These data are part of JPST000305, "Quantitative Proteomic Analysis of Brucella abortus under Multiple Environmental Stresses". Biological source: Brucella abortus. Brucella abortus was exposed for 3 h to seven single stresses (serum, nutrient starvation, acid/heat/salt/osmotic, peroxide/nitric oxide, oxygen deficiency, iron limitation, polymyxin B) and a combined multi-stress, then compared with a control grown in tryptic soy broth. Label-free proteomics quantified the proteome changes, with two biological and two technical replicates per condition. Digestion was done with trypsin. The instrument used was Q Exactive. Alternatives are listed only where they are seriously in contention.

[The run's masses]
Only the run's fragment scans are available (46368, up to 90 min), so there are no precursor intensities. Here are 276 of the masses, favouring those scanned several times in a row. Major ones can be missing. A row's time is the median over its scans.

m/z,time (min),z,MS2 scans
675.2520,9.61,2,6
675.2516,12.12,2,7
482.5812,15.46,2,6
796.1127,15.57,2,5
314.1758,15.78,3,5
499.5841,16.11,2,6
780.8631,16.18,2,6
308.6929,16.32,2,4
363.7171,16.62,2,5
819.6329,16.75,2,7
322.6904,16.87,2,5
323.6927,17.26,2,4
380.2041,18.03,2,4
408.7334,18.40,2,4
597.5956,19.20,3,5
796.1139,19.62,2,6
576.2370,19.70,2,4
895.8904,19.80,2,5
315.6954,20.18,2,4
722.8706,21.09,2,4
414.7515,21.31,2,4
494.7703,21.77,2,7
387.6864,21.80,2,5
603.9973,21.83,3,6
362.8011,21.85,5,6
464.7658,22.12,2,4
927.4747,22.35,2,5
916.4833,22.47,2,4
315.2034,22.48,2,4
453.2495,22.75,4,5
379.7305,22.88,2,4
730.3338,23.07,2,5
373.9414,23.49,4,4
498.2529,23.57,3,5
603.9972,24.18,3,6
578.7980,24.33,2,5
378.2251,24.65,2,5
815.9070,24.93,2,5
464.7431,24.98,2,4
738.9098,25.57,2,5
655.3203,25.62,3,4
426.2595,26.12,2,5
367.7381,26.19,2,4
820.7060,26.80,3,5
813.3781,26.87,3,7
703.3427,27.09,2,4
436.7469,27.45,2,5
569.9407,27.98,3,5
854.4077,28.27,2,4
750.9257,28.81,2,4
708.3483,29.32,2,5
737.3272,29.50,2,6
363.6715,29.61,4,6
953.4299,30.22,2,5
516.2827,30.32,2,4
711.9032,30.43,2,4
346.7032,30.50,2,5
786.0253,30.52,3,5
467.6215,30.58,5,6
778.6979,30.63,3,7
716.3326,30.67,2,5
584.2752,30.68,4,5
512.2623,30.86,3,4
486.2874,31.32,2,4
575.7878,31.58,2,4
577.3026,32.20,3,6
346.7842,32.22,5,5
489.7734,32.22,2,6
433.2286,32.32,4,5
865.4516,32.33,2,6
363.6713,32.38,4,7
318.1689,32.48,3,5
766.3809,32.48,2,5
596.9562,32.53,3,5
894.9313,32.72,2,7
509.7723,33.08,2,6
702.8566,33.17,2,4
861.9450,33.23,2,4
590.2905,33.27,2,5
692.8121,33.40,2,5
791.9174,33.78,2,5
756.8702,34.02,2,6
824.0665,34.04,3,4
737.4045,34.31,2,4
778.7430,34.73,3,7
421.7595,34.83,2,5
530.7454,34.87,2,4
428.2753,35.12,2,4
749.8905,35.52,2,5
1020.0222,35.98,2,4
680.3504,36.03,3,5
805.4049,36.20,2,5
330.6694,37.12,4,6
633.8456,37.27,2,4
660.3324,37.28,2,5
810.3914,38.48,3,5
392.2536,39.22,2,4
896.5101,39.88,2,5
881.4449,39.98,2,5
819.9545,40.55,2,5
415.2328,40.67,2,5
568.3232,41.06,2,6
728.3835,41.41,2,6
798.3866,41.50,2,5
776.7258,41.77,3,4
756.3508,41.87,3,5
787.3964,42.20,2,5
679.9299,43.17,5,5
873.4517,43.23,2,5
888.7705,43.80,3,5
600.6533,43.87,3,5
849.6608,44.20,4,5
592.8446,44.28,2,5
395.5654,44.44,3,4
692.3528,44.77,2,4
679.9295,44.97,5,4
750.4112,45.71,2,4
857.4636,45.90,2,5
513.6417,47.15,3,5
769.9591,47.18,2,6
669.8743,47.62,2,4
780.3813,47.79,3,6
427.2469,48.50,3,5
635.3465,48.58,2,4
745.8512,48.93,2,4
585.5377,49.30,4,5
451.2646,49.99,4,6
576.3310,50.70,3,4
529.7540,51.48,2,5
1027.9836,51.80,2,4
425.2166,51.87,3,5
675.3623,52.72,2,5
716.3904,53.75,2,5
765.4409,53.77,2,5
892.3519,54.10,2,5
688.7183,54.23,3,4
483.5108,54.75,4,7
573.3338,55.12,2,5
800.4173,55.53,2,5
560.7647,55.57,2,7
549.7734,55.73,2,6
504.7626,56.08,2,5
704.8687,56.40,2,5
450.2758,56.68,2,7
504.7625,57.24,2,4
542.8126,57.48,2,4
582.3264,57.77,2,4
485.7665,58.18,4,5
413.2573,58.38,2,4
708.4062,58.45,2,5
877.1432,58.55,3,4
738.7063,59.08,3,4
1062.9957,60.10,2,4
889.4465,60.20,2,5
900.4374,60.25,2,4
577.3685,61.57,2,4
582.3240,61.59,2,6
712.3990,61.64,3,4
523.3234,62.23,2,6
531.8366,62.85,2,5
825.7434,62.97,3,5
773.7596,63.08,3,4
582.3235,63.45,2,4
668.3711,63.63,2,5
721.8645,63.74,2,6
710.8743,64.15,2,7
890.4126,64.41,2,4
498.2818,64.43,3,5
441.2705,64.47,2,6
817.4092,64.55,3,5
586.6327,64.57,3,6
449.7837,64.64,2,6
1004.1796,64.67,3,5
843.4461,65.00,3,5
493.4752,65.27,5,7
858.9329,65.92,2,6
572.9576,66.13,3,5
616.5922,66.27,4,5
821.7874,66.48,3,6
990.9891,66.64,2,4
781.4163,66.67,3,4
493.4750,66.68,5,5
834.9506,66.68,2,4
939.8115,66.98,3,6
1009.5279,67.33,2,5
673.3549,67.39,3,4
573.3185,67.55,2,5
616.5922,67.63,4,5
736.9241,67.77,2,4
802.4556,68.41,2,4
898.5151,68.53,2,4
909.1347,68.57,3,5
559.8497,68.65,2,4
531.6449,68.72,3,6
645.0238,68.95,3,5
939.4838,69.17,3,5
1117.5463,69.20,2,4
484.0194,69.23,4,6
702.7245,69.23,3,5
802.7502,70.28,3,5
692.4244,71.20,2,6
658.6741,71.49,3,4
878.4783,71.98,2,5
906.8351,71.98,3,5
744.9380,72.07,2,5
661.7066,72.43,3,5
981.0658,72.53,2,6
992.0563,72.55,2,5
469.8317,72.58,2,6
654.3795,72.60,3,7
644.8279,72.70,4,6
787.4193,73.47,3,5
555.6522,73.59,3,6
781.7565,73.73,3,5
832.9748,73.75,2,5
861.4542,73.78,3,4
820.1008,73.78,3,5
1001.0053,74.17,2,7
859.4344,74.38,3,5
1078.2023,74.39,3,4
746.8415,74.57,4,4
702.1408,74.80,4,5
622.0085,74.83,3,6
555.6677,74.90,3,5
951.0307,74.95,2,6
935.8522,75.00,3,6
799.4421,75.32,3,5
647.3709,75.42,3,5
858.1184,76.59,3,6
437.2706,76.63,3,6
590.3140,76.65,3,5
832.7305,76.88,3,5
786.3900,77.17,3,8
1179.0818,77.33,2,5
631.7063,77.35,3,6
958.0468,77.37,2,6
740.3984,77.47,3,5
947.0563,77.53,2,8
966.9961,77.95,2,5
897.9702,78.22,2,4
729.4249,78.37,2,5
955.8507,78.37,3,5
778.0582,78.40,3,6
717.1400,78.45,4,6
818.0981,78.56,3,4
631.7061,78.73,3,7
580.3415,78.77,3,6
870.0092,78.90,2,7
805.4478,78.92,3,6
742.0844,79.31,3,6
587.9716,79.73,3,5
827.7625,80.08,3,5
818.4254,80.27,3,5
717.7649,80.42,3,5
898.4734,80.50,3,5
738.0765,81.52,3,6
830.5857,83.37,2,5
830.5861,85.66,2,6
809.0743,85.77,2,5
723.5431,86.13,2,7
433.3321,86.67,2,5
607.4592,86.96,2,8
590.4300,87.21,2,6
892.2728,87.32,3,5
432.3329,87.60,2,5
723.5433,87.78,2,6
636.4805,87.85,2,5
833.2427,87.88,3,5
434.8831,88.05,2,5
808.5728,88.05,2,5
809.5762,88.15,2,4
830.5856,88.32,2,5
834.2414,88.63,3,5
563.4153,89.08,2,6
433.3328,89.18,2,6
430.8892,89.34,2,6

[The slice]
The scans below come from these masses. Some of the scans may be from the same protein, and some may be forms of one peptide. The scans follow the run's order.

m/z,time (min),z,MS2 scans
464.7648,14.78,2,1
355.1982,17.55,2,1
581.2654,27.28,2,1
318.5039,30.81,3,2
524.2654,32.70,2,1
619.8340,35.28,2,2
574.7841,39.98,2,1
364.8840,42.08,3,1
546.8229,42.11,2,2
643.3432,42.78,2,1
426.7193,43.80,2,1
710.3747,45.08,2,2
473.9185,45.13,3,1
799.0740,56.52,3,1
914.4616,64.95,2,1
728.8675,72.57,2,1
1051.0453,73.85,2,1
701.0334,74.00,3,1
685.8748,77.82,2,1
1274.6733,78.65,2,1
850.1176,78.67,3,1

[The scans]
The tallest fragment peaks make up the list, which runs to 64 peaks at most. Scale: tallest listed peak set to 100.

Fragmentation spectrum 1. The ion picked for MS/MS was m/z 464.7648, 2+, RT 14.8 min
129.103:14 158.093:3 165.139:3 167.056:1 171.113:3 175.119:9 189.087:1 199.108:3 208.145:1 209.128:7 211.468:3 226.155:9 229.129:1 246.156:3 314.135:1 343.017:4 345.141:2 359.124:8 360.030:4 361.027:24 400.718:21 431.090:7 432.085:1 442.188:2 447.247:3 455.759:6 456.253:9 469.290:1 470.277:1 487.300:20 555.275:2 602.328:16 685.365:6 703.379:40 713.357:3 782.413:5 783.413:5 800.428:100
Best match: KPTDQLAR
How sure: confident, 99%
Could also be: -
Assignments:
129.103 14 ?
158.093 3 y1-NH3
165.139 3 ?
167.056 1 ?
171.113 3 PT-CO internal
175.119 9 y1
189.087 1 ?
199.108 3 PT internal
208.145 1 b2-H2O
209.128 7 b2-NH3
211.468 3 ?
226.155 9 b2
229.129 1 y2-NH3
246.156 3 y2
314.135 1 PTD internal
343.017 4 ?
345.141 2 TDQ internal
359.124 8 ?
360.030 4 ?
361.027 24 ?
400.718 21 y7(2+)
431.090 7 ?
432.085 1 ?
442.188 2 ?
447.247 3 ?
455.759 6 prec-H2O(2+)
456.253 9 prec-NH3(2+)
469.290 1 y4-H2O
470.277 1 y4-NH3
487.300 20 y4
555.275 2 PTDQL internal
602.328 16 y5
685.365 6 y6-H2O
703.379 40 y6
713.357 3 ?
782.413 5 y7-H2O
783.413 5 y7-H2O iso1
800.428 100 y7

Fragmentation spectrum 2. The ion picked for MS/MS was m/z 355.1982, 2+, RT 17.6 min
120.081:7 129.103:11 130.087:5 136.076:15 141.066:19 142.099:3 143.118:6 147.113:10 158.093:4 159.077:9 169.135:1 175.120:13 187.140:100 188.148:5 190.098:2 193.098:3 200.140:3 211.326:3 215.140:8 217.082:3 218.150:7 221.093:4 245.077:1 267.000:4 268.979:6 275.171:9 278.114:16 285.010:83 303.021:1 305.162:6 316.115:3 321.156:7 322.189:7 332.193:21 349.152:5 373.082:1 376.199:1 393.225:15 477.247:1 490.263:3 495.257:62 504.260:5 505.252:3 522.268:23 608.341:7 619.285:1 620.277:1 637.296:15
Best match: TLYGGAK
How sure: confident, 99%
Could also be: -
Assignments:
120.081 7 ?
129.103 11 y1-H2O
130.087 5 y1-NH3
136.076 15 Imm-Y
141.066 19 ?
142.099 3 ?
143.118 6 ?
147.113 10 y1
158.093 4 ?
159.077 9 ?
169.135 1 ?
175.120 13 ?
187.140 100 ?
188.148 5 ?
190.098 2 ?
193.098 3 ?
200.140 3 y2-H2O
211.326 3 ?
215.140 8 b2
217.082 3 ?
218.150 7 y2
221.093 4 ?
245.077 1 ?
267.000 4 ?
268.979 6 ?
275.171 9 y3
278.114 16 YGG internal
285.010 83 ?
303.021 1 ?
305.162 6 ?
316.115 3 ?
321.156 7 ?
322.189 7 ?
332.193 21 y4
349.152 5 YGGA internal
373.082 1 ?
376.199 1 ?
393.225 15 ?
477.247 1 ?
490.263 3 ?
495.257 62 y5
504.260 5 ?
505.252 3 ?
522.268 23 ?
608.341 7 y6
619.285 1 ?
620.277 1 ?
637.296 15 ?

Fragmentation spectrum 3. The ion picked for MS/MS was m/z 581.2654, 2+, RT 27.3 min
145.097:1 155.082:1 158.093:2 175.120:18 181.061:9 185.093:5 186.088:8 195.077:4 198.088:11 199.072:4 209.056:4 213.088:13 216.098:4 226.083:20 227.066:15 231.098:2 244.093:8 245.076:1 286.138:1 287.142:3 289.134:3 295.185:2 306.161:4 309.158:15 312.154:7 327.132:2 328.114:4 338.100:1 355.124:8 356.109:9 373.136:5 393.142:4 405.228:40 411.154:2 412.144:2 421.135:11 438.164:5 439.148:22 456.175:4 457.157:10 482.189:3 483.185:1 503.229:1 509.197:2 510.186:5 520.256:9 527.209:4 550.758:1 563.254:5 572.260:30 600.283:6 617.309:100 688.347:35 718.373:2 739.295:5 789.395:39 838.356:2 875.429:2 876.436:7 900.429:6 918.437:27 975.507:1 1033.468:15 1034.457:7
Best match: QDETAPDVMR
How sure: confident, 99%
Could also be: -
Assignments:
145.097 1 ?
155.082 1 ?
158.093 2 y1-NH3
175.120 18 y1
181.061 9 ?
185.093 5 PD-CO internal
186.088 8 ?
195.077 4 ?
198.088 11 ?
199.072 4 ?
209.056 4 ?
213.088 13 PD internal
216.098 4 a2
226.083 20 b2-H2O
227.066 15 b2-NH3
231.098 2 ET internal
244.093 8 b2
245.076 1 DE internal
286.138 1 ?
287.142 3 ?
289.134 3 y2-NH3
295.185 2 ?
306.161 4 y2
309.158 15 y5(2+)
312.154 7 PDV internal
327.132 2 ?
328.114 4 ?
338.100 1 ?
355.124 8 b3-H2O
356.109 9 b3-NH3
373.136 5 b3
393.142 4 ?
405.228 40 y3
411.154 2 ?
412.144 2 ?
421.135 11 ?
438.164 5 ?
439.148 22 ?
456.175 4 b4-H2O
457.157 10 b4-NH3
482.189 3 ?
483.185 1 ?
503.229 1 y4-NH3
509.197 2 ?
510.186 5 ?
520.256 9 y4
527.209 4 b5-H2O
550.758 1 ?
563.254 5 ?
572.260 30 prec-H2O(2+)
600.283 6 y5-NH3
617.309 100 y5
688.347 35 y6
718.373 2 ?
739.295 5 b7-H2O
789.395 39 y7
838.356 2 b8-H2O
875.429 2 ?
876.436 7 ?
900.429 6 y8-H2O
918.437 27 y8
975.507 1 ?
1033.468 15 y9
1034.457 7 ?

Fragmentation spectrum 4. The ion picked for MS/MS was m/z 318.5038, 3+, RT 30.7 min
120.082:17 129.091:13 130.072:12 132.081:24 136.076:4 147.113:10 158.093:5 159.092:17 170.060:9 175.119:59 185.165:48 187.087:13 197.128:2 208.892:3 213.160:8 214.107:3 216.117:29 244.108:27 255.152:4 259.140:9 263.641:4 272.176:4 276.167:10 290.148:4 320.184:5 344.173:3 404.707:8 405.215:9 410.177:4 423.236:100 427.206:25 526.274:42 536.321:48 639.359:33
Best match: AGWLVHDR
How sure: confident, 99%
Could also be: -
Assignments:
120.082 17 ?
129.091 13 ?
130.072 12 ?
132.081 24 ?
136.076 4 ?
147.113 10 ?
158.093 5 y1-NH3
159.092 17 Imm-W
170.060 9 ?
175.119 59 y1
185.165 48 ?
187.087 13 ?
197.128 2 ?
208.892 3 ?
213.160 8 ?
214.107 3 y3(2+)
216.117 29 ?
244.108 27 ?
255.152 4 ?
259.140 9 ?
263.641 4 y4(2+)
272.176 4 ?
276.167 10 ?
290.148 4 y2
320.184 5 y5(2+)
344.173 3 ?
404.707 8 y6-NH3(2+)
405.215 9 ?
410.177 4 y3-NH3
423.236 100 ?
427.206 25 y3
526.274 42 y4
536.321 48 ?
639.359 33 y5

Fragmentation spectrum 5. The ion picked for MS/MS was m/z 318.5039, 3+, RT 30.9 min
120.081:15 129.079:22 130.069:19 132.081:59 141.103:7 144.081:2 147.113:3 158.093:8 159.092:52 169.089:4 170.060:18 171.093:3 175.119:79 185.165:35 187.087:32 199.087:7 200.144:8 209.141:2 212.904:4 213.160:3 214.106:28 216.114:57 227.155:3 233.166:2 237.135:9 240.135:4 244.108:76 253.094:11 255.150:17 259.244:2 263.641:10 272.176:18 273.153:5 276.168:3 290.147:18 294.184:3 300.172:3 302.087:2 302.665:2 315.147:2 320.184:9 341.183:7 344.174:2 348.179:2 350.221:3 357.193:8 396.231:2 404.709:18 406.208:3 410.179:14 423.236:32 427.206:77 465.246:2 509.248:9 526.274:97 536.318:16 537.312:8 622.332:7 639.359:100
Same precursor as scan 4 and at about the same time. The peaks in common include scan 4's y1, y2, y3, y3(2+), y4, y4(2+), y5 and y5(2+).
Best match: AGWLVHDR
How sure: confident, 99%
Could also be: -
Assignments:
120.081 15 ?
129.079 22 ?
130.069 19 ?
132.081 59 ?
141.103 7 ?
144.081 2 ?
147.113 3 ?
158.093 8 y1-NH3
159.092 52 Imm-W
169.089 4 ?
170.060 18 ?
171.093 3 ?
175.119 79 y1
185.165 35 LV-CO internal
187.087 32 ?
199.087 7 ?
200.144 8 ?
209.141 2 VH-CO internal
212.904 4 ?
213.160 3 LV internal
214.106 28 y3(2+)
216.114 57 GW-CO internal
227.155 3 ?
233.166 2 ?
237.135 9 VH internal
240.135 4 ?
244.108 76 GW internal
253.094 11 HD internal
255.150 17 ?
259.244 2 ?
263.641 10 y4(2+)
272.176 18 WL-CO internal
273.153 5 ?
276.168 3 ?
290.147 18 y2
294.184 3 ?
300.172 3 WL internal
302.087 2 ?
302.665 2 ?
315.147 2 b3
320.184 9 y5(2+)
341.183 7 ?
344.174 2 ?
348.179 2 ?
350.221 3 LVH internal
357.193 8 GWL internal
396.231 2 ?
404.709 18 y6-NH3(2+)
406.208 3 ?
410.179 14 y3-NH3
423.236 32 ?
427.206 77 y3
465.246 2 LVHD internal
509.248 9 y4-NH3
526.274 97 y4
536.318 16 ?
537.312 8 ?
622.332 7 y5-NH3
639.359 100 y5

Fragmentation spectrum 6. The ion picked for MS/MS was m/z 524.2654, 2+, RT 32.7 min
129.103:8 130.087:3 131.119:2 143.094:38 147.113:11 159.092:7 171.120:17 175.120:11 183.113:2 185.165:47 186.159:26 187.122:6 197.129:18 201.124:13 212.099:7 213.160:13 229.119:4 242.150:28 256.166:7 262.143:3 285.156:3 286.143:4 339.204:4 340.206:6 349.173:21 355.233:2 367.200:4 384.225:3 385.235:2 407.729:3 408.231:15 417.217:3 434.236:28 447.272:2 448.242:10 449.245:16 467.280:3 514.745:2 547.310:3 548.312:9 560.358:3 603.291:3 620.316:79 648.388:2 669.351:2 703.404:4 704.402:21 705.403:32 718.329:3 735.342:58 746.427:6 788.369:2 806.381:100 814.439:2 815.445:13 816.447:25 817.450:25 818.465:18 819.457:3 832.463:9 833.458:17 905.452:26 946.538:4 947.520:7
Best match: AAVADWGTTR
How sure: confident, 99%
Could also be: -
Assignments:
129.103 8 ?
130.087 3 ?
131.119 2 ?
143.094 38 ?
147.113 11 ?
159.092 7 Imm-W
171.120 17 ?
175.120 11 y1
183.113 2 ?
185.165 47 ?
186.159 26 ?
187.122 6 ?
197.129 18 ?
201.124 13 ?
212.099 7 ?
213.160 13 ?
229.119 4 ?
242.150 28 b3
256.166 7 ?
262.143 3 ?
285.156 3 ?
286.143 4 VAD internal
339.204 4 ?
340.206 6 ?
349.173 21 ?
355.233 2 ?
367.200 4 ?
384.225 3 ?
385.235 2 ?
407.729 3 ?
408.231 15 ?
417.217 3 ?
434.236 28 y4
447.272 2 ?
448.242 10 ?
449.245 16 ?
467.280 3 ?
514.745 2 ?
547.310 3 ?
548.312 9 ?
560.358 3 ?
603.291 3 y5-NH3
620.316 79 y5
648.388 2 ?
669.351 2 ?
703.404 4 ?
704.402 21 ?
705.403 32 ?
718.329 3 ?
735.342 58 y6
746.427 6 ?
788.369 2 y7-H2O
806.381 100 y7
814.439 2 ?
815.445 13 ?
816.447 25 ?
817.450 25 ?
818.465 18 ?
819.457 3 ?
832.463 9 ?
833.458 17 ?
905.452 26 y8
946.538 4 ?
947.520 7 ?

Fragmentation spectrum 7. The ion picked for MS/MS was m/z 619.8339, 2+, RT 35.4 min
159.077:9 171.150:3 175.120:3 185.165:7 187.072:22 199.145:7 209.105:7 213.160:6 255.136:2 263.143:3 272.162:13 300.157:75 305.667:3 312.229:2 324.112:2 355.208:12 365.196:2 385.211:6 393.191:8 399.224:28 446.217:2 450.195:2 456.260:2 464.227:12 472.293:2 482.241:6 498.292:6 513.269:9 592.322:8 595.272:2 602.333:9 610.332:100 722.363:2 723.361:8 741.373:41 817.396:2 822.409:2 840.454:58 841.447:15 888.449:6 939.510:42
Best match: DAIVVMPGTHAK
How sure: confident, 99%
Could also be: -
Assignments:
159.077 9 a2
171.150 3 VV-CO internal
175.120 3 ?
185.165 7 IV-CO internal
187.072 22 b2
199.145 7 VV internal
209.105 7 HA internal
213.160 6 IV internal
255.136 2 ?
263.143 3 ?
272.162 13 a3
300.157 75 b3
305.667 3 y6(2+)
312.229 2 IVV internal
324.112 2 ?
355.208 12 y3
365.196 2 ?
385.211 6 ?
393.191 8 PGTH internal
399.224 28 b4
446.217 2 ?
450.195 2 ?
456.260 2 y4
464.227 12 PGTHA internal
472.293 2 ?
482.241 6 ?
498.292 6 b5
513.269 9 ?
592.322 8 y6-H2O
595.272 2 ?
602.333 9 ?
610.332 100 y6
722.363 2 ?
723.361 8 y7-H2O
741.373 41 y7
817.396 2 ?
822.409 2 ?
840.454 58 y8
841.447 15 ?
888.449 6 ?
939.510 42 y9

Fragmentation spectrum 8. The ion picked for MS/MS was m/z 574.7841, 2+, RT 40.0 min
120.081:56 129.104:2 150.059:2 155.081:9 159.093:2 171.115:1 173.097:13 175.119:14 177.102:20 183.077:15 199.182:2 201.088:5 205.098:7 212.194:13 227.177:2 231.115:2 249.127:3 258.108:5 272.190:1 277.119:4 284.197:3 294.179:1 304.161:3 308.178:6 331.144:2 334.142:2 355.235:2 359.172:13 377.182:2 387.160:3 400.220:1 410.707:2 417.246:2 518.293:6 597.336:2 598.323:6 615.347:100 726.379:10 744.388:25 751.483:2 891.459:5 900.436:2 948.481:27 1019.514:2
Best match: EAGFEPTLER
How sure: confident, 99%
Could also be: -
Assignments:
120.081 56 Imm-F
129.104 2 ?
150.059 2 ?
155.081 9 ?
159.093 2 ?
171.115 1 ?
173.097 13 ?
175.119 14 y1
177.102 20 GF-CO internal
183.077 15 b2-H2O
199.182 2 ?
201.088 5 b2
205.098 7 GF internal
212.194 13 ?
227.177 2 ?
231.115 2 ?
249.127 3 ?
258.108 5 b3
272.190 1 ?
277.119 4 FE internal
284.197 3 ?
294.179 1 ?
304.161 3 y2
308.178 6 y5(2+)
331.144 2 ?
334.142 2 GFE internal
355.235 2 ?
359.172 13 ?
377.182 2 ?
387.160 3 ?
400.220 1 y3-NH3
410.707 2 ?
417.246 2 y3
518.293 6 y4
597.336 2 y5-H2O
598.323 6 y5-NH3
615.347 100 y5
726.379 10 y6-H2O
744.388 25 y6
751.483 2 ?
891.459 5 y7
900.436 2 ?
948.481 27 y8
1019.514 2 y9

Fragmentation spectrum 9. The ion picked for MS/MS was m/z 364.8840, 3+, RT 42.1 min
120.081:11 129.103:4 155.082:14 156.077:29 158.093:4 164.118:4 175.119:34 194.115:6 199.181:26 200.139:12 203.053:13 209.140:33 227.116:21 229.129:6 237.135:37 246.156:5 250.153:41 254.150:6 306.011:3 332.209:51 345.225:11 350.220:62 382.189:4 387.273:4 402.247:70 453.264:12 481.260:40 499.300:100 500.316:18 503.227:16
Best match: HVIMLPGVAR
How sure: confident, 99%
Could also be: -
Assignments:
120.081 11 ?
129.103 4 ?
155.082 14 PG internal
156.077 29 ?
158.093 4 y1-NH3
164.118 4 ?
175.119 34 y1
194.115 6 ?
199.181 26 ?
200.139 12 ?
203.053 13 ?
209.140 33 a2
227.116 21 ?
229.129 6 y2-NH3
237.135 37 b2
246.156 5 y2
250.153 41 y5(2+)
254.150 6 PGV internal
306.011 3 ?
332.209 51 b3-H2O
345.225 11 y3
350.220 62 b3
382.189 4 ?
387.273 4 ?
402.247 70 y4
453.264 12 a4
481.260 40 b4
499.300 100 y5
500.316 18 ?
503.227 16 ?

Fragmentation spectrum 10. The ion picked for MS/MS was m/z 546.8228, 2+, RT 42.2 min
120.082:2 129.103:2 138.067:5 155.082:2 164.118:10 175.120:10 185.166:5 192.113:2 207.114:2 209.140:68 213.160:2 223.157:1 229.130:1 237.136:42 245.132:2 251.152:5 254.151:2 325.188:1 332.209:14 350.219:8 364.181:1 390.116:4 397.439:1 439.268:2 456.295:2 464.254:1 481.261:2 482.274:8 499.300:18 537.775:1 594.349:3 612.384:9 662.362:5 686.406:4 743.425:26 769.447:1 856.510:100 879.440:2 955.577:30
Same neutral mass as scan 9, in a different charge state and at about the same time. Recurring here: that scan's b2, b3, b4, y1 and y5.
Best match: HVIMLPGVAR
How sure: confident, 99%
Could also be: -
Assignments:
120.082 2 ?
129.103 2 ?
138.067 5 ?
155.082 2 PG internal
164.118 10 ?
175.120 10 y1
185.166 5 VI-CO internal
192.113 2 ?
207.114 2 ?
209.140 68 a2
213.160 2 VI internal
223.157 1 ?
229.130 1 y2-NH3
237.136 42 b2
245.132 2 IM internal
251.152 5 ?
254.151 2 PGV internal
325.188 1 PGVA internal
332.209 14 b3-H2O
350.219 8 b3
364.181 1 ?
390.116 4 ?
397.439 1 ?
439.268 2 ?
456.295 2 ?
464.254 1 ?
481.261 2 b4
482.274 8 y5-NH3
499.300 18 y5
537.775 1 ?
594.349 3 b5
612.384 9 y6
662.362 5 ?
686.406 4 ?
743.425 26 y7
769.447 1 ?
856.510 100 y8
879.440 2 ?
955.577 30 y9

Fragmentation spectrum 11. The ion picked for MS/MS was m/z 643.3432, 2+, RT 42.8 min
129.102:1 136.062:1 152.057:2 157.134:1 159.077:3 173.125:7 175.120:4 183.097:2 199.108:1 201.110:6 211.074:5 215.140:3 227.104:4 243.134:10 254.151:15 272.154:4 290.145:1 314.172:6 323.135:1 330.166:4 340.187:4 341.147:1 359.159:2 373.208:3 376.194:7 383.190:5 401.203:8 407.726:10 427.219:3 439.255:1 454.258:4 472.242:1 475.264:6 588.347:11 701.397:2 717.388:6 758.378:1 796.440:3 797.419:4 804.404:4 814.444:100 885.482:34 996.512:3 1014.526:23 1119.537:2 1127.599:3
Best match: ASLEAPELVSNR
How sure: confident, 99%
Could also be: -
Assignments:
129.102 1 ?
136.062 1 ?
152.057 2 ?
157.134 1 ?
159.077 3 b2
173.125 7 ?
175.120 4 y1
183.097 2 ?
199.108 1 PE-CO internal
201.110 6 ?
211.074 5 ?
215.140 3 LE-CO internal
227.104 4 PE internal
243.134 10 LE internal
254.151 15 b3-H2O
272.154 4 ?
290.145 1 ?
314.172 6 LEA internal
323.135 1 ?
330.166 4 SLE internal
340.187 4 PEL internal
341.147 1 ?
359.159 2 ?
373.208 3 a4
376.194 7 y3
383.190 5 b4-H2O
401.203 8 b4
407.726 10 y7(2+)
427.219 3 ?
439.255 1 PELV internal
454.258 4 ?
472.242 1 b5
475.264 6 y4
588.347 11 y5
701.397 2 ?
717.388 6 y6
758.378 1 ?
796.440 3 y7-H2O
797.419 4 y7-NH3
804.404 4 ?
814.444 100 y7
885.482 34 y8
996.512 3 y9-H2O
1014.526 23 y9
1119.537 2 ?
1127.599 3 y10

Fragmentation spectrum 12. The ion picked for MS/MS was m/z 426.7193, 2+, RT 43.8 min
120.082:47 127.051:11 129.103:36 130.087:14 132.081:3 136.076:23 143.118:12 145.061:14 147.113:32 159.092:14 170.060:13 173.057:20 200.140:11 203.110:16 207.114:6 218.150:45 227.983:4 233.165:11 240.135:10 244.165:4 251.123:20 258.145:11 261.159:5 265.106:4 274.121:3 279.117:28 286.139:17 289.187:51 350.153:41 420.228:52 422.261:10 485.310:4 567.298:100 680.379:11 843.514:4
Best match: DGLFMAAK
How sure: confident, 99%
Could also be: -
Assignments:
120.082 47 Imm-F
127.051 11 ?
129.103 36 y1-H2O
130.087 14 y1-NH3
132.081 3 ?
136.076 23 ?
143.118 12 ?
145.061 14 a2
147.113 32 y1
159.092 14 ?
170.060 13 ?
173.057 20 b2
200.140 11 y2-H2O
203.110 16 ?
207.114 6 ?
218.150 45 y2
227.983 4 ?
233.165 11 LF-CO internal
240.135 10 ?
244.165 4 ?
251.123 20 FM-CO internal
258.145 11 a3
261.159 5 LF internal
265.106 4 ?
274.121 3 MAA internal
279.117 28 FM internal
286.139 17 b3
289.187 51 y3
350.153 41 FMA internal
420.228 52 y4
422.261 10 ?
485.310 4 ?
567.298 100 y5
680.379 11 y6
843.514 4 ?

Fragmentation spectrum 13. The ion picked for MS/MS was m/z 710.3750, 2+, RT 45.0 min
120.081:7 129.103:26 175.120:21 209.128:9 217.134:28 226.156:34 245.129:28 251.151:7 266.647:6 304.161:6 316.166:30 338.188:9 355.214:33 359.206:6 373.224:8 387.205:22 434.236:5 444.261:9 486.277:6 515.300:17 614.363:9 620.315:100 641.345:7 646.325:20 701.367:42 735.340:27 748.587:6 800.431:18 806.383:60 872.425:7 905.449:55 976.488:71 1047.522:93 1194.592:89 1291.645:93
Relative to scan 6, the neutral mass is about 372.22 Da heavier. The peaks in common include scan 6's y1, y4, y5, y6, y7 and y8. Moved by the same mass: that scan's b3 to 614.363 (b6 here).
Best match: KPFAAVADWGTTR
How sure: confident, 99%
Could also be: -
Assignments:
120.081 7 Imm-F
129.103 26 ?
175.120 21 y1
209.128 9 b2-NH3
217.134 28 PF-CO internal
226.156 34 b2
245.129 28 PF internal
251.151 7 ?
266.647 6 ?
304.161 6 ?
316.166 30 PFA internal
338.188 9 ?
355.214 33 b3-H2O
359.206 6 y3-H2O
373.224 8 b3
387.205 22 PFAA internal
434.236 5 y4
444.261 9 b4
486.277 6 ?
515.300 17 b5
614.363 9 b6
620.315 100 y5
641.345 7 ?
646.325 20 y12(2+)
701.367 42 prec-H2O(2+)
735.340 27 y6
748.587 6 ?
800.431 18 b8
806.383 60 y7
872.425 7 ?
905.449 55 y8
976.488 71 y9
1047.522 93 y10
1194.592 89 y11
1291.645 93 y12

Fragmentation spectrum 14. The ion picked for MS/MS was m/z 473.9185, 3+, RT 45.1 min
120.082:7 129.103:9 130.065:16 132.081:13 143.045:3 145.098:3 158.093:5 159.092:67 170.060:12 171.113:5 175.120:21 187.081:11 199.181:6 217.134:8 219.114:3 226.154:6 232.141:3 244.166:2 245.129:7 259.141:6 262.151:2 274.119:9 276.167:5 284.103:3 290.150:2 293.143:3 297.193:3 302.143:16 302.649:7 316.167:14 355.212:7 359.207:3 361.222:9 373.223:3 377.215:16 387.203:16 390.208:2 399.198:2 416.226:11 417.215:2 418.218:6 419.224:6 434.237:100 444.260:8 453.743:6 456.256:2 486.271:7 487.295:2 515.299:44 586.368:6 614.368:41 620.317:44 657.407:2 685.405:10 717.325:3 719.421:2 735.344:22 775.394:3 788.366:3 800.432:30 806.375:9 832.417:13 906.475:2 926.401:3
The same neutral mass as scan 13, in a different charge state and at about the same time. The peaks in common include scan 13's b5, b6, b8, y1, y4, y5, y6 and y7.
Best match: KPFAAVADWGTTR
How sure: confident, 99%
Could also be: -
Assignments:
120.082 7 Imm-F
129.103 9 ?
130.065 16 ?
132.081 13 ?
143.045 3 ?
145.098 3 ?
158.093 5 y1-NH3
159.092 67 Imm-W
170.060 12 ?
171.113 5 AV internal
175.120 21 y1
187.081 11 ?
199.181 6 ?
217.134 8 PF-CO internal
219.114 3 FA internal
226.154 6 b2
232.141 3 ?
244.166 2 ?
245.129 7 PF internal
259.141 6 y2-NH3
262.151 2 ?
274.119 9 ?
276.167 5 y2
284.103 3 ?
290.150 2 FAA internal
293.143 3 ?
297.193 3 ?
302.143 16 ?
302.649 7 ?
316.167 14 PFA internal
355.212 7 b3-H2O
359.207 3 y3-H2O
361.222 9 ?
373.223 3 b3
377.215 16 y3
387.203 16 PFAA internal
390.208 2 ?
399.198 2 ?
416.226 11 y4-H2O
417.215 2 ?
418.218 6 ?
419.224 6 ?
434.237 100 y4
444.260 8 b4
453.743 6 ?
456.256 2 ?
486.271 7 PFAAV internal
487.295 2 ?
515.299 44 b5
586.368 6 ?
614.368 41 b6
620.317 44 y5
657.407 2 a7
685.405 10 b7
717.325 3 ?
719.421 2 ?
735.344 22 y6
775.394 3 ?
788.366 3 y7-H2O
800.432 30 b8
806.375 9 y7
832.417 13 ?
906.475 2 ?
926.401 3 ?

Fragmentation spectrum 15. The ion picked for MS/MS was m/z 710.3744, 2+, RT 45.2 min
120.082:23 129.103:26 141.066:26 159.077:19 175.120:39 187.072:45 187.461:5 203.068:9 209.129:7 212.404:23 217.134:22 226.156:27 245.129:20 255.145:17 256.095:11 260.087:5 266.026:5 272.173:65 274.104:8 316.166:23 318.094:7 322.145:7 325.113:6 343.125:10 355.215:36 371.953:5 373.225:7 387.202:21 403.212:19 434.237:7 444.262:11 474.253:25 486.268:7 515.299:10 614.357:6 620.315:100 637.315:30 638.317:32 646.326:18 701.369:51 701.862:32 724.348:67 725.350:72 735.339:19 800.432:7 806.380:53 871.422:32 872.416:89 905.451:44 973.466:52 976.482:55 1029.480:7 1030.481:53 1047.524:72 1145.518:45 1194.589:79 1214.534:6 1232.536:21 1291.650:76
The same neutral mass as scan 14, in a different charge state and at about the same time. The peaks in common include scan 14's b4, b5, b8, y1, y4, y5, y6 and y7.
Best match: KPFAAVADWGTTR
How sure: confident, 99%
Could also be: -
Assignments:
120.082 23 Imm-F
129.103 26 ?
141.066 26 GT-H2O internal
159.077 19 GT internal
175.120 39 y1
187.072 45 AD internal
187.461 5 ?
203.068 9 ?
209.129 7 b2-NH3
212.404 23 ?
217.134 22 PF-CO internal
226.156 27 b2
245.129 20 PF internal
255.145 17 ?
256.095 11 ?
260.087 5 ?
266.026 5 ?
272.173 65 ?
274.104 8 ?
316.166 23 PFA internal
318.094 7 ?
322.145 7 ?
325.113 6 ?
343.125 10 ?
355.215 36 b3-H2O
371.953 5 ?
373.225 7 b3
387.202 21 PFAA internal
403.212 19 ?
434.237 7 y4
444.262 11 b4
474.253 25 ?
486.268 7 ?
515.299 10 b5
614.357 6 ?
620.315 100 y5
637.315 30 y12-H2O(2+)
638.317 32 ?
646.326 18 y12(2+)
701.369 51 prec-H2O(2+)
701.862 32 prec-NH3(2+)
724.348 67 ?
725.350 72 ?
735.339 19 y6
800.432 7 b8
806.380 53 y7
871.422 32 ?
872.416 89 ?
905.451 44 y8
973.466 52 ?
976.482 55 y9
1029.480 7 ?
1030.481 53 ?
1047.524 72 y10
1145.518 45 ?
1194.589 79 y11
1214.534 6 ?
1232.536 21 ?
1291.650 76 y12

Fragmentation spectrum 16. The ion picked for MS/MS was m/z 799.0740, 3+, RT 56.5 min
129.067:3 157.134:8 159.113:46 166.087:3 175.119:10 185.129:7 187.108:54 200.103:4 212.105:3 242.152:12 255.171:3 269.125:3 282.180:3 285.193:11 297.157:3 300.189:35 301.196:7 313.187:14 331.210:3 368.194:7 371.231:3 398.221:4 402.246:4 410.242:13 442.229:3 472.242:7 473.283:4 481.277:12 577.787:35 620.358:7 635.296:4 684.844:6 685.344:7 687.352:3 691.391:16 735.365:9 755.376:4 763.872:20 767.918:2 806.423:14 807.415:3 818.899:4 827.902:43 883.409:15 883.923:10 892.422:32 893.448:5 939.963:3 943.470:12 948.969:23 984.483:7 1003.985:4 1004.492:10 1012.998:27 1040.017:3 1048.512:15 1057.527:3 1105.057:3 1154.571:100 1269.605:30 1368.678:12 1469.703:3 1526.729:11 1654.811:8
Best match: SVLAGALEGAGTVDPNHDAFAAGVR
How sure: confident, 99%
Could also be: -
Assignments:
129.067 3 AG internal
157.134 8 LA-CO internal
159.113 46 a2
166.087 3 ?
175.119 10 y1
185.129 7 LA internal
187.108 54 b2
200.103 4 AGA internal
212.105 3 PN internal
242.152 12 LAG internal
255.171 3 ?
269.125 3 ?
282.180 3 b3-H2O
285.193 11 ?
297.157 3 ?
300.189 35 b3
301.196 7 ?
313.187 14 LAGA internal
331.210 3 y3
368.194 7 ?
371.231 3 b4
398.221 4 ?
402.246 4 y4
410.242 13 b5-H2O
442.229 3 ?
472.242 7 y9(2+)
473.283 4 y5
481.277 12 b6-H2O
577.787 35 y11(2+)
620.358 7 y6
635.296 4 y12(2+)
684.844 6 y13(2+)
685.344 7 y13(2+) iso1
687.352 3 ?
691.391 16 y7
735.365 9 y14(2+)
755.376 4 ?
763.872 20 y15(2+)
767.918 2 ?
806.423 14 y8
807.415 3 ?
818.899 4 y17-H2O(2+)
827.902 43 y17(2+)
883.409 15 y18-H2O(2+)
883.923 10 y18-NH3(2+)
892.422 32 y18(2+)
893.448 5 ?
939.963 3 y19-H2O(2+)
943.470 12 y9
948.969 23 y19(2+)
984.483 7 y20(2+)
1003.985 4 y21-H2O(2+)
1004.492 10 y21-NH3(2+)
1012.998 27 y21(2+)
1040.017 3 y22-NH3(2+)
1048.512 15 y22(2+)
1057.527 3 y10
1105.057 3 y23(2+)
1154.571 100 y11
1269.605 30 y12
1368.678 12 y13
1469.703 3 y14
1526.729 11 y15
1654.811 8 y17

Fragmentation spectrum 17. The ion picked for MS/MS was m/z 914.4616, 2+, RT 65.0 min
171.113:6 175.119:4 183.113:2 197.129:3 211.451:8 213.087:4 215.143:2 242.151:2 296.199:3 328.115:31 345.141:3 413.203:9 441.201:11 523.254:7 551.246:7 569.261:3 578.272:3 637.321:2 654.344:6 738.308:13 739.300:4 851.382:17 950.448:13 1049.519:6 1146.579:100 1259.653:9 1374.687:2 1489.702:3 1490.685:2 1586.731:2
Best match: LGAPDDLPVVIC(cam)GMAGSR
How sure: confident, 99%
Could also be: -
Assignments:
171.113 6 b2
175.119 4 y1
183.113 2 ?
197.129 3 PV internal
211.451 8 ?
213.087 4 PD internal
215.143 2 ?
242.151 2 b3
296.199 3 PVV internal
328.115 31 PDD internal
345.141 3 ?
413.203 9 ?
441.201 11 PDDL internal
523.254 7 ?
551.246 7 b6-H2O
569.261 3 b6
578.272 3 y6
637.321 2 PDDLPV internal
654.344 6 ?
738.308 13 y7
739.300 4 ?
851.382 17 y8
950.448 13 y9
1049.519 6 y10
1146.579 100 y11
1259.653 9 y12
1374.687 2 y13
1489.702 3 y14
1490.685 2 ?
1586.731 2 ?

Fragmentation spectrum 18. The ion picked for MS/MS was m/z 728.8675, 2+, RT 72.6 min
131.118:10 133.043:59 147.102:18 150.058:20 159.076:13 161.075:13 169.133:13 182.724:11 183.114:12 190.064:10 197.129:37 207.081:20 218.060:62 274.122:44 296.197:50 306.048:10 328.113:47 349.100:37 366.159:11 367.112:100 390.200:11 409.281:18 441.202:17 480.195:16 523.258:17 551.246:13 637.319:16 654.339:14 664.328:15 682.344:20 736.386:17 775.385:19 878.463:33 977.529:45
Against scan 17, the neutral mass is about 371.19 Da lighter. Shifted by that mass: that scan's y6 to 207.081 (y2 here), y7 to 367.112 (y3 here), y8 to 480.195 (y4 here), y11 to 775.385 (y7 here).
Best match: LGAPDDLPVVIC(cam)GM
How sure: fairly confident, 90%
Could also be: -
Assignments:
131.118 10 ?
133.043 59 Imm-C(cam)
147.102 18 ?
150.058 20 y1
159.076 13 ?
161.075 13 ?
169.133 13 ?
182.724 11 ?
183.114 12 ?
190.064 10 ?
197.129 37 ?
207.081 20 y2
218.060 62 ?
274.122 44 ?
296.197 50 PVV internal
306.048 10 ?
328.113 47 PDD internal
349.100 37 y3-H2O
366.159 11 ?
367.112 100 y3
390.200 11 ?
409.281 18 LPVV internal
441.202 17 PDDL internal
480.195 16 y4
523.258 17 ?
551.246 13 b6-H2O
637.319 16 PDDLPV internal
654.339 14 ?
664.328 15 b7-H2O
682.344 20 b7
736.386 17 ?
775.385 19 y7
878.463 33 b9
977.529 45 b10

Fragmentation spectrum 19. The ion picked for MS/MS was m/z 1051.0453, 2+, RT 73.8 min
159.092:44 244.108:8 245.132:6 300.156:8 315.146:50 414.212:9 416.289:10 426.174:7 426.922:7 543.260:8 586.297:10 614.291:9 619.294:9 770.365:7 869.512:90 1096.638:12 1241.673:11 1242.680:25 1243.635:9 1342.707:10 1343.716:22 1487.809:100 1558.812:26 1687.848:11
Best match: AGWVEAPYMNLPAGLDGIVK
How sure: fairly confident, 90%
Could also be: -
Assignments:
159.092 44 Imm-W
244.108 8 GW internal
245.132 6 ?
300.156 8 VEA internal
315.146 50 b3
414.212 9 b4
416.289 10 y4
426.174 7 ?
426.922 7 ?
543.260 8 b5
586.297 10 a6
614.291 9 b6
619.294 9 PYMNL internal
770.365 7 ?
869.512 90 y9
1096.638 12 y11
1241.673 11 ?
1242.680 25 ?
1243.635 9 ?
1342.707 10 ?
1343.716 22 ?
1487.809 100 y14
1558.812 26 y15
1687.848 11 y16

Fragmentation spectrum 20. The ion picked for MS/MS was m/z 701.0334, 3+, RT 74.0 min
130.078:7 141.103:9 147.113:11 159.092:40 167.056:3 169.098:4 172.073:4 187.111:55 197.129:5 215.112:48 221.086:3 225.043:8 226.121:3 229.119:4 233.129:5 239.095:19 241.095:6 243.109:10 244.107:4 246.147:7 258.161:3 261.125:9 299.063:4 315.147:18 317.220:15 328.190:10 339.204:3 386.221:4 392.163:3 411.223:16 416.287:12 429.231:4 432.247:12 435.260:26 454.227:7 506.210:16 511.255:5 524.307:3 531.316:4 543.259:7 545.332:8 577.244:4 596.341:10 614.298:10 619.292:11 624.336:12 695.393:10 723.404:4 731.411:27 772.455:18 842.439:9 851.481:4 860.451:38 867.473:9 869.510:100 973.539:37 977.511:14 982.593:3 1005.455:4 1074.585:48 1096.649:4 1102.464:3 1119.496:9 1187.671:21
The same neutral mass as scan 19, at another charge and at about the same time. Shared peaks include scan 19's b3, b5, b6, y4, y9 and y11.
Best match: AGWVEAPYMNLPAGLDGIVK
How sure: confident, 99%
Could also be: -
Assignments:
130.078 7 ?
141.103 9 ?
147.113 11 y1
159.092 40 Imm-W
167.056 3 ?
169.098 4 ?
172.073 4 ?
187.111 55 ?
197.129 5 ?
215.112 48 ?
221.086 3 ?
225.043 8 ?
226.121 3 PAG internal
229.119 4 ?
233.129 5 ?
239.095 19 ?
241.095 6 ?
243.109 10 ?
244.107 4 ?
246.147 7 ?
258.161 3 ?
261.125 9 ?
299.063 4 ?
315.147 18 b3
317.220 15 ?
328.190 10 ?
339.204 3 LPAG internal
386.221 4 ?
392.163 3 PYM internal
411.223 16 ?
416.287 12 y4
429.231 4 ?
432.247 12 ?
435.260 26 y9(2+)
454.227 7 ?
506.210 16 PYMN internal
511.255 5 PAGLDG internal
524.307 3 ?
531.316 4 y5
543.259 7 b5
545.332 8 ?
577.244 4 ?
596.341 10 ?
614.298 10 b6
619.292 11 PYMNL internal
624.336 12 ?
695.393 10 ?
723.404 4 ?
731.411 27 ?
772.455 18 y8
842.439 9 ?
851.481 4 ?
860.451 38 ?
867.473 9 ?
869.510 100 y9
973.539 37 ?
977.511 14 ?
982.593 3 y10
1005.455 4 b9
1074.585 48 ?
1096.649 4 y11
1102.464 3 b10-NH3
1119.496 9 b10
1187.671 21 ?

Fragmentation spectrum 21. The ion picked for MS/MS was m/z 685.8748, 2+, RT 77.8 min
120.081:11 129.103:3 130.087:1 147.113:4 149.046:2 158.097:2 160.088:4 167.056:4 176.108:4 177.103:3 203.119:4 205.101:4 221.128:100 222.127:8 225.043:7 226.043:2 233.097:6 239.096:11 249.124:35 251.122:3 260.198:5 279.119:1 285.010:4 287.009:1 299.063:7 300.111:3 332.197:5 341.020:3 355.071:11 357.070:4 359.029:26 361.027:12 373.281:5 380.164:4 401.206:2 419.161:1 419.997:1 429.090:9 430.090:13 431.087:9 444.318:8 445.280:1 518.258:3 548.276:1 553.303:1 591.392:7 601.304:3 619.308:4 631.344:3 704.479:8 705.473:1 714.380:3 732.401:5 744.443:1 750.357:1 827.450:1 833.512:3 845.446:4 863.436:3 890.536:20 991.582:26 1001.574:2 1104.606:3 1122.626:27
Best match: TFMTGELFALLK
How sure: confident, 99%
Could also be: -
Assignments:
120.081 11 Imm-F
129.103 3 y1-H2O
130.087 1 y1-NH3
147.113 4 y1
149.046 2 ?
158.097 2 ?
160.088 4 ?
167.056 4 ?
176.108 4 ?
177.103 3 ?
203.119 4 ?
205.101 4 MT-CO internal
221.128 100 a2
222.127 8 ?
225.043 7 ?
226.043 2 ?
233.097 6 MT internal
239.096 11 ?
249.124 35 b2
251.122 3 FM-CO internal
260.198 5 y2
279.119 1 FM internal
285.010 4 ?
287.009 1 ?
299.063 7 ?
300.111 3 ?
332.197 5 LFA internal
341.020 3 ?
355.071 11 ?
357.070 4 ?
359.029 26 ?
361.027 12 ?
373.281 5 y3
380.164 4 b3
401.206 2 TGEL internal
419.161 1 MTGE internal
419.997 1 ?
429.090 9 ?
430.090 13 ?
431.087 9 ?
444.318 8 y4
445.280 1 LFAL internal
518.258 3 ?
548.276 1 ?
553.303 1 y10-NH3(2+)
591.392 7 y5
601.304 3 ?
619.308 4 ?
631.344 3 ?
704.479 8 y6
705.473 1 ?
714.380 3 ?
732.401 5 ?
744.443 1 ?
750.357 1 ?
827.450 1 ?
833.512 3 y7
845.446 4 ?
863.436 3 ?
890.536 20 y8
991.582 26 y9
1001.574 2 ?
1104.606 3 y10-H2O
1122.626 27 y10

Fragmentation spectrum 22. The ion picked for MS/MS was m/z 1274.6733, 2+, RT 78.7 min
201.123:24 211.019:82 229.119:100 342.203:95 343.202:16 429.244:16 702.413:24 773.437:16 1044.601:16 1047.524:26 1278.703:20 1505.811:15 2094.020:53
Best match: DILLPSDGTMGGLYASALATAGLNVK
How sure: fairly confident, 90%
Could also be: -
Assignments:
201.123 24 a2
211.019 82 ?
229.119 100 b2
342.203 95 b3
343.202 16 y3-NH3
429.244 16 ?
702.413 24 y7
773.437 16 y8
1044.601 16 y11
1047.524 26 y22(2+)
1278.703 20 y13
1505.811 15 y16
2094.020 53 y22

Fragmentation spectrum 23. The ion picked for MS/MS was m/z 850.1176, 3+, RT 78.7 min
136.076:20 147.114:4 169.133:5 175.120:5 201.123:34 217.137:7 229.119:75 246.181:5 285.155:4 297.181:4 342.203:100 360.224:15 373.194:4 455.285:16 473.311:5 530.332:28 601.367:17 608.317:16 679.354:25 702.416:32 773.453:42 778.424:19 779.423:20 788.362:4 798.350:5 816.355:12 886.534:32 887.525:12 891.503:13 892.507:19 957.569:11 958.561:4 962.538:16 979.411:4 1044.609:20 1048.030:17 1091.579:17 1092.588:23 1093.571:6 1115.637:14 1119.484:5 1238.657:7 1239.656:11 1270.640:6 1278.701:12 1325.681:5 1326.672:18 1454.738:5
The same neutral mass as scan 22, at another charge and at about the same time. Shared peaks include scan 22's b2, b3, y7, y8, y11 and y13.
Best match: DILLPSDGTMGGLYASALATAGLNVK
How sure: confident, 99%
Could also be: -
Assignments:
136.076 20 Imm-Y
147.114 4 y1
169.133 5 ?
175.120 5 ?
201.123 34 a2
217.137 7 ?
229.119 75 b2
246.181 5 y2
285.155 4 GLN internal
297.181 4 ?
342.203 100 b3
360.224 15 y3
373.194 4 ?
455.285 16 b4
473.311 5 y4
530.332 28 y5
601.367 17 y6
608.317 16 ?
679.354 25 ?
702.416 32 y7
773.453 42 y8
778.424 19 ?
779.423 20 ?
788.362 4 ?
798.350 5 ?
816.355 12 ?
886.534 32 y9
887.525 12 ?
891.503 13 ?
892.507 19 ?
957.569 11 y10
958.561 4 ?
962.538 16 ?
979.411 4 ?
1044.609 20 y11
1048.030 17 ?
1091.579 17 ?
1092.588 23 ?
1093.571 6 ?
1115.637 14 y12
1119.484 5 ?
1238.657 7 ?
1239.656 11 ?
1270.640 6 b13
1278.701 12 y13
1325.681 5 ?
1326.672 18 ?
1454.738 5 ?

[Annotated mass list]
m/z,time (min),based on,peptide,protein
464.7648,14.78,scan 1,KPTDQLAR,dgoK
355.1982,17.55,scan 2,TLYGGAK,dgoK
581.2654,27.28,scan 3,QDETAPDVMR,dgoK
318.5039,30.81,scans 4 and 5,AGWLVHDR,dgoK
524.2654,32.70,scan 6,AAVADWGTTR,dgoK
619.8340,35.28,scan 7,DAIVVMPGTHAK,dgoK
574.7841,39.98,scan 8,EAGFEPTLER,dgoK
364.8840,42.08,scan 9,HVIMLPGVAR,dgoK
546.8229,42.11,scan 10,HVIMLPGVAR,dgoK
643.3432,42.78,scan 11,ASLEAPELVSNR,dgoK
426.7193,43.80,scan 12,DGLFMAAK,dgoK
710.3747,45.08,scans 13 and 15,KPFAAVADWGTTR,dgoK
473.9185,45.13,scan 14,KPFAAVADWGTTR,dgoK
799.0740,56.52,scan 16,SVLAGALEGAGTVDPNHDAFAAGVR,dgoK
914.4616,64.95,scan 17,LGAPDDLPVVIC(cam)GMAGSR,dgoK
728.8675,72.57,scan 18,LGAPDDLPVVIC(cam)GM,dgoK
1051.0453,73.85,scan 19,AGWVEAPYMNLPAGLDGIVK,dgoK
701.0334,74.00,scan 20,AGWVEAPYMNLPAGLDGIVK,dgoK
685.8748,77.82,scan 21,TFMTGELFALLK,dgoK
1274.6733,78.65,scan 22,DILLPSDGTMGGLYASALATAGLNVK,dgoK
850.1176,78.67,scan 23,DILLPSDGTMGGLYASALATAGLNVK,dgoK

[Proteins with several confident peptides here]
- Scans 1, 2, 3, 4, 5, 6, 7, 8, 9, 10, 11, 12, 13, 14, 15, 16, 17, 18, 19, 20, 21, 22 and 23: 17 peptides of DgoK, 2-dehydro-3-deoxygalactonokinase (dgoK, Q579F6). These scans cover residues 6-18, 45-54, 59-96, 106-125, 141-152, 166-177, 180-216, 222-237, 252-284 and 294-301 of its 309 residues.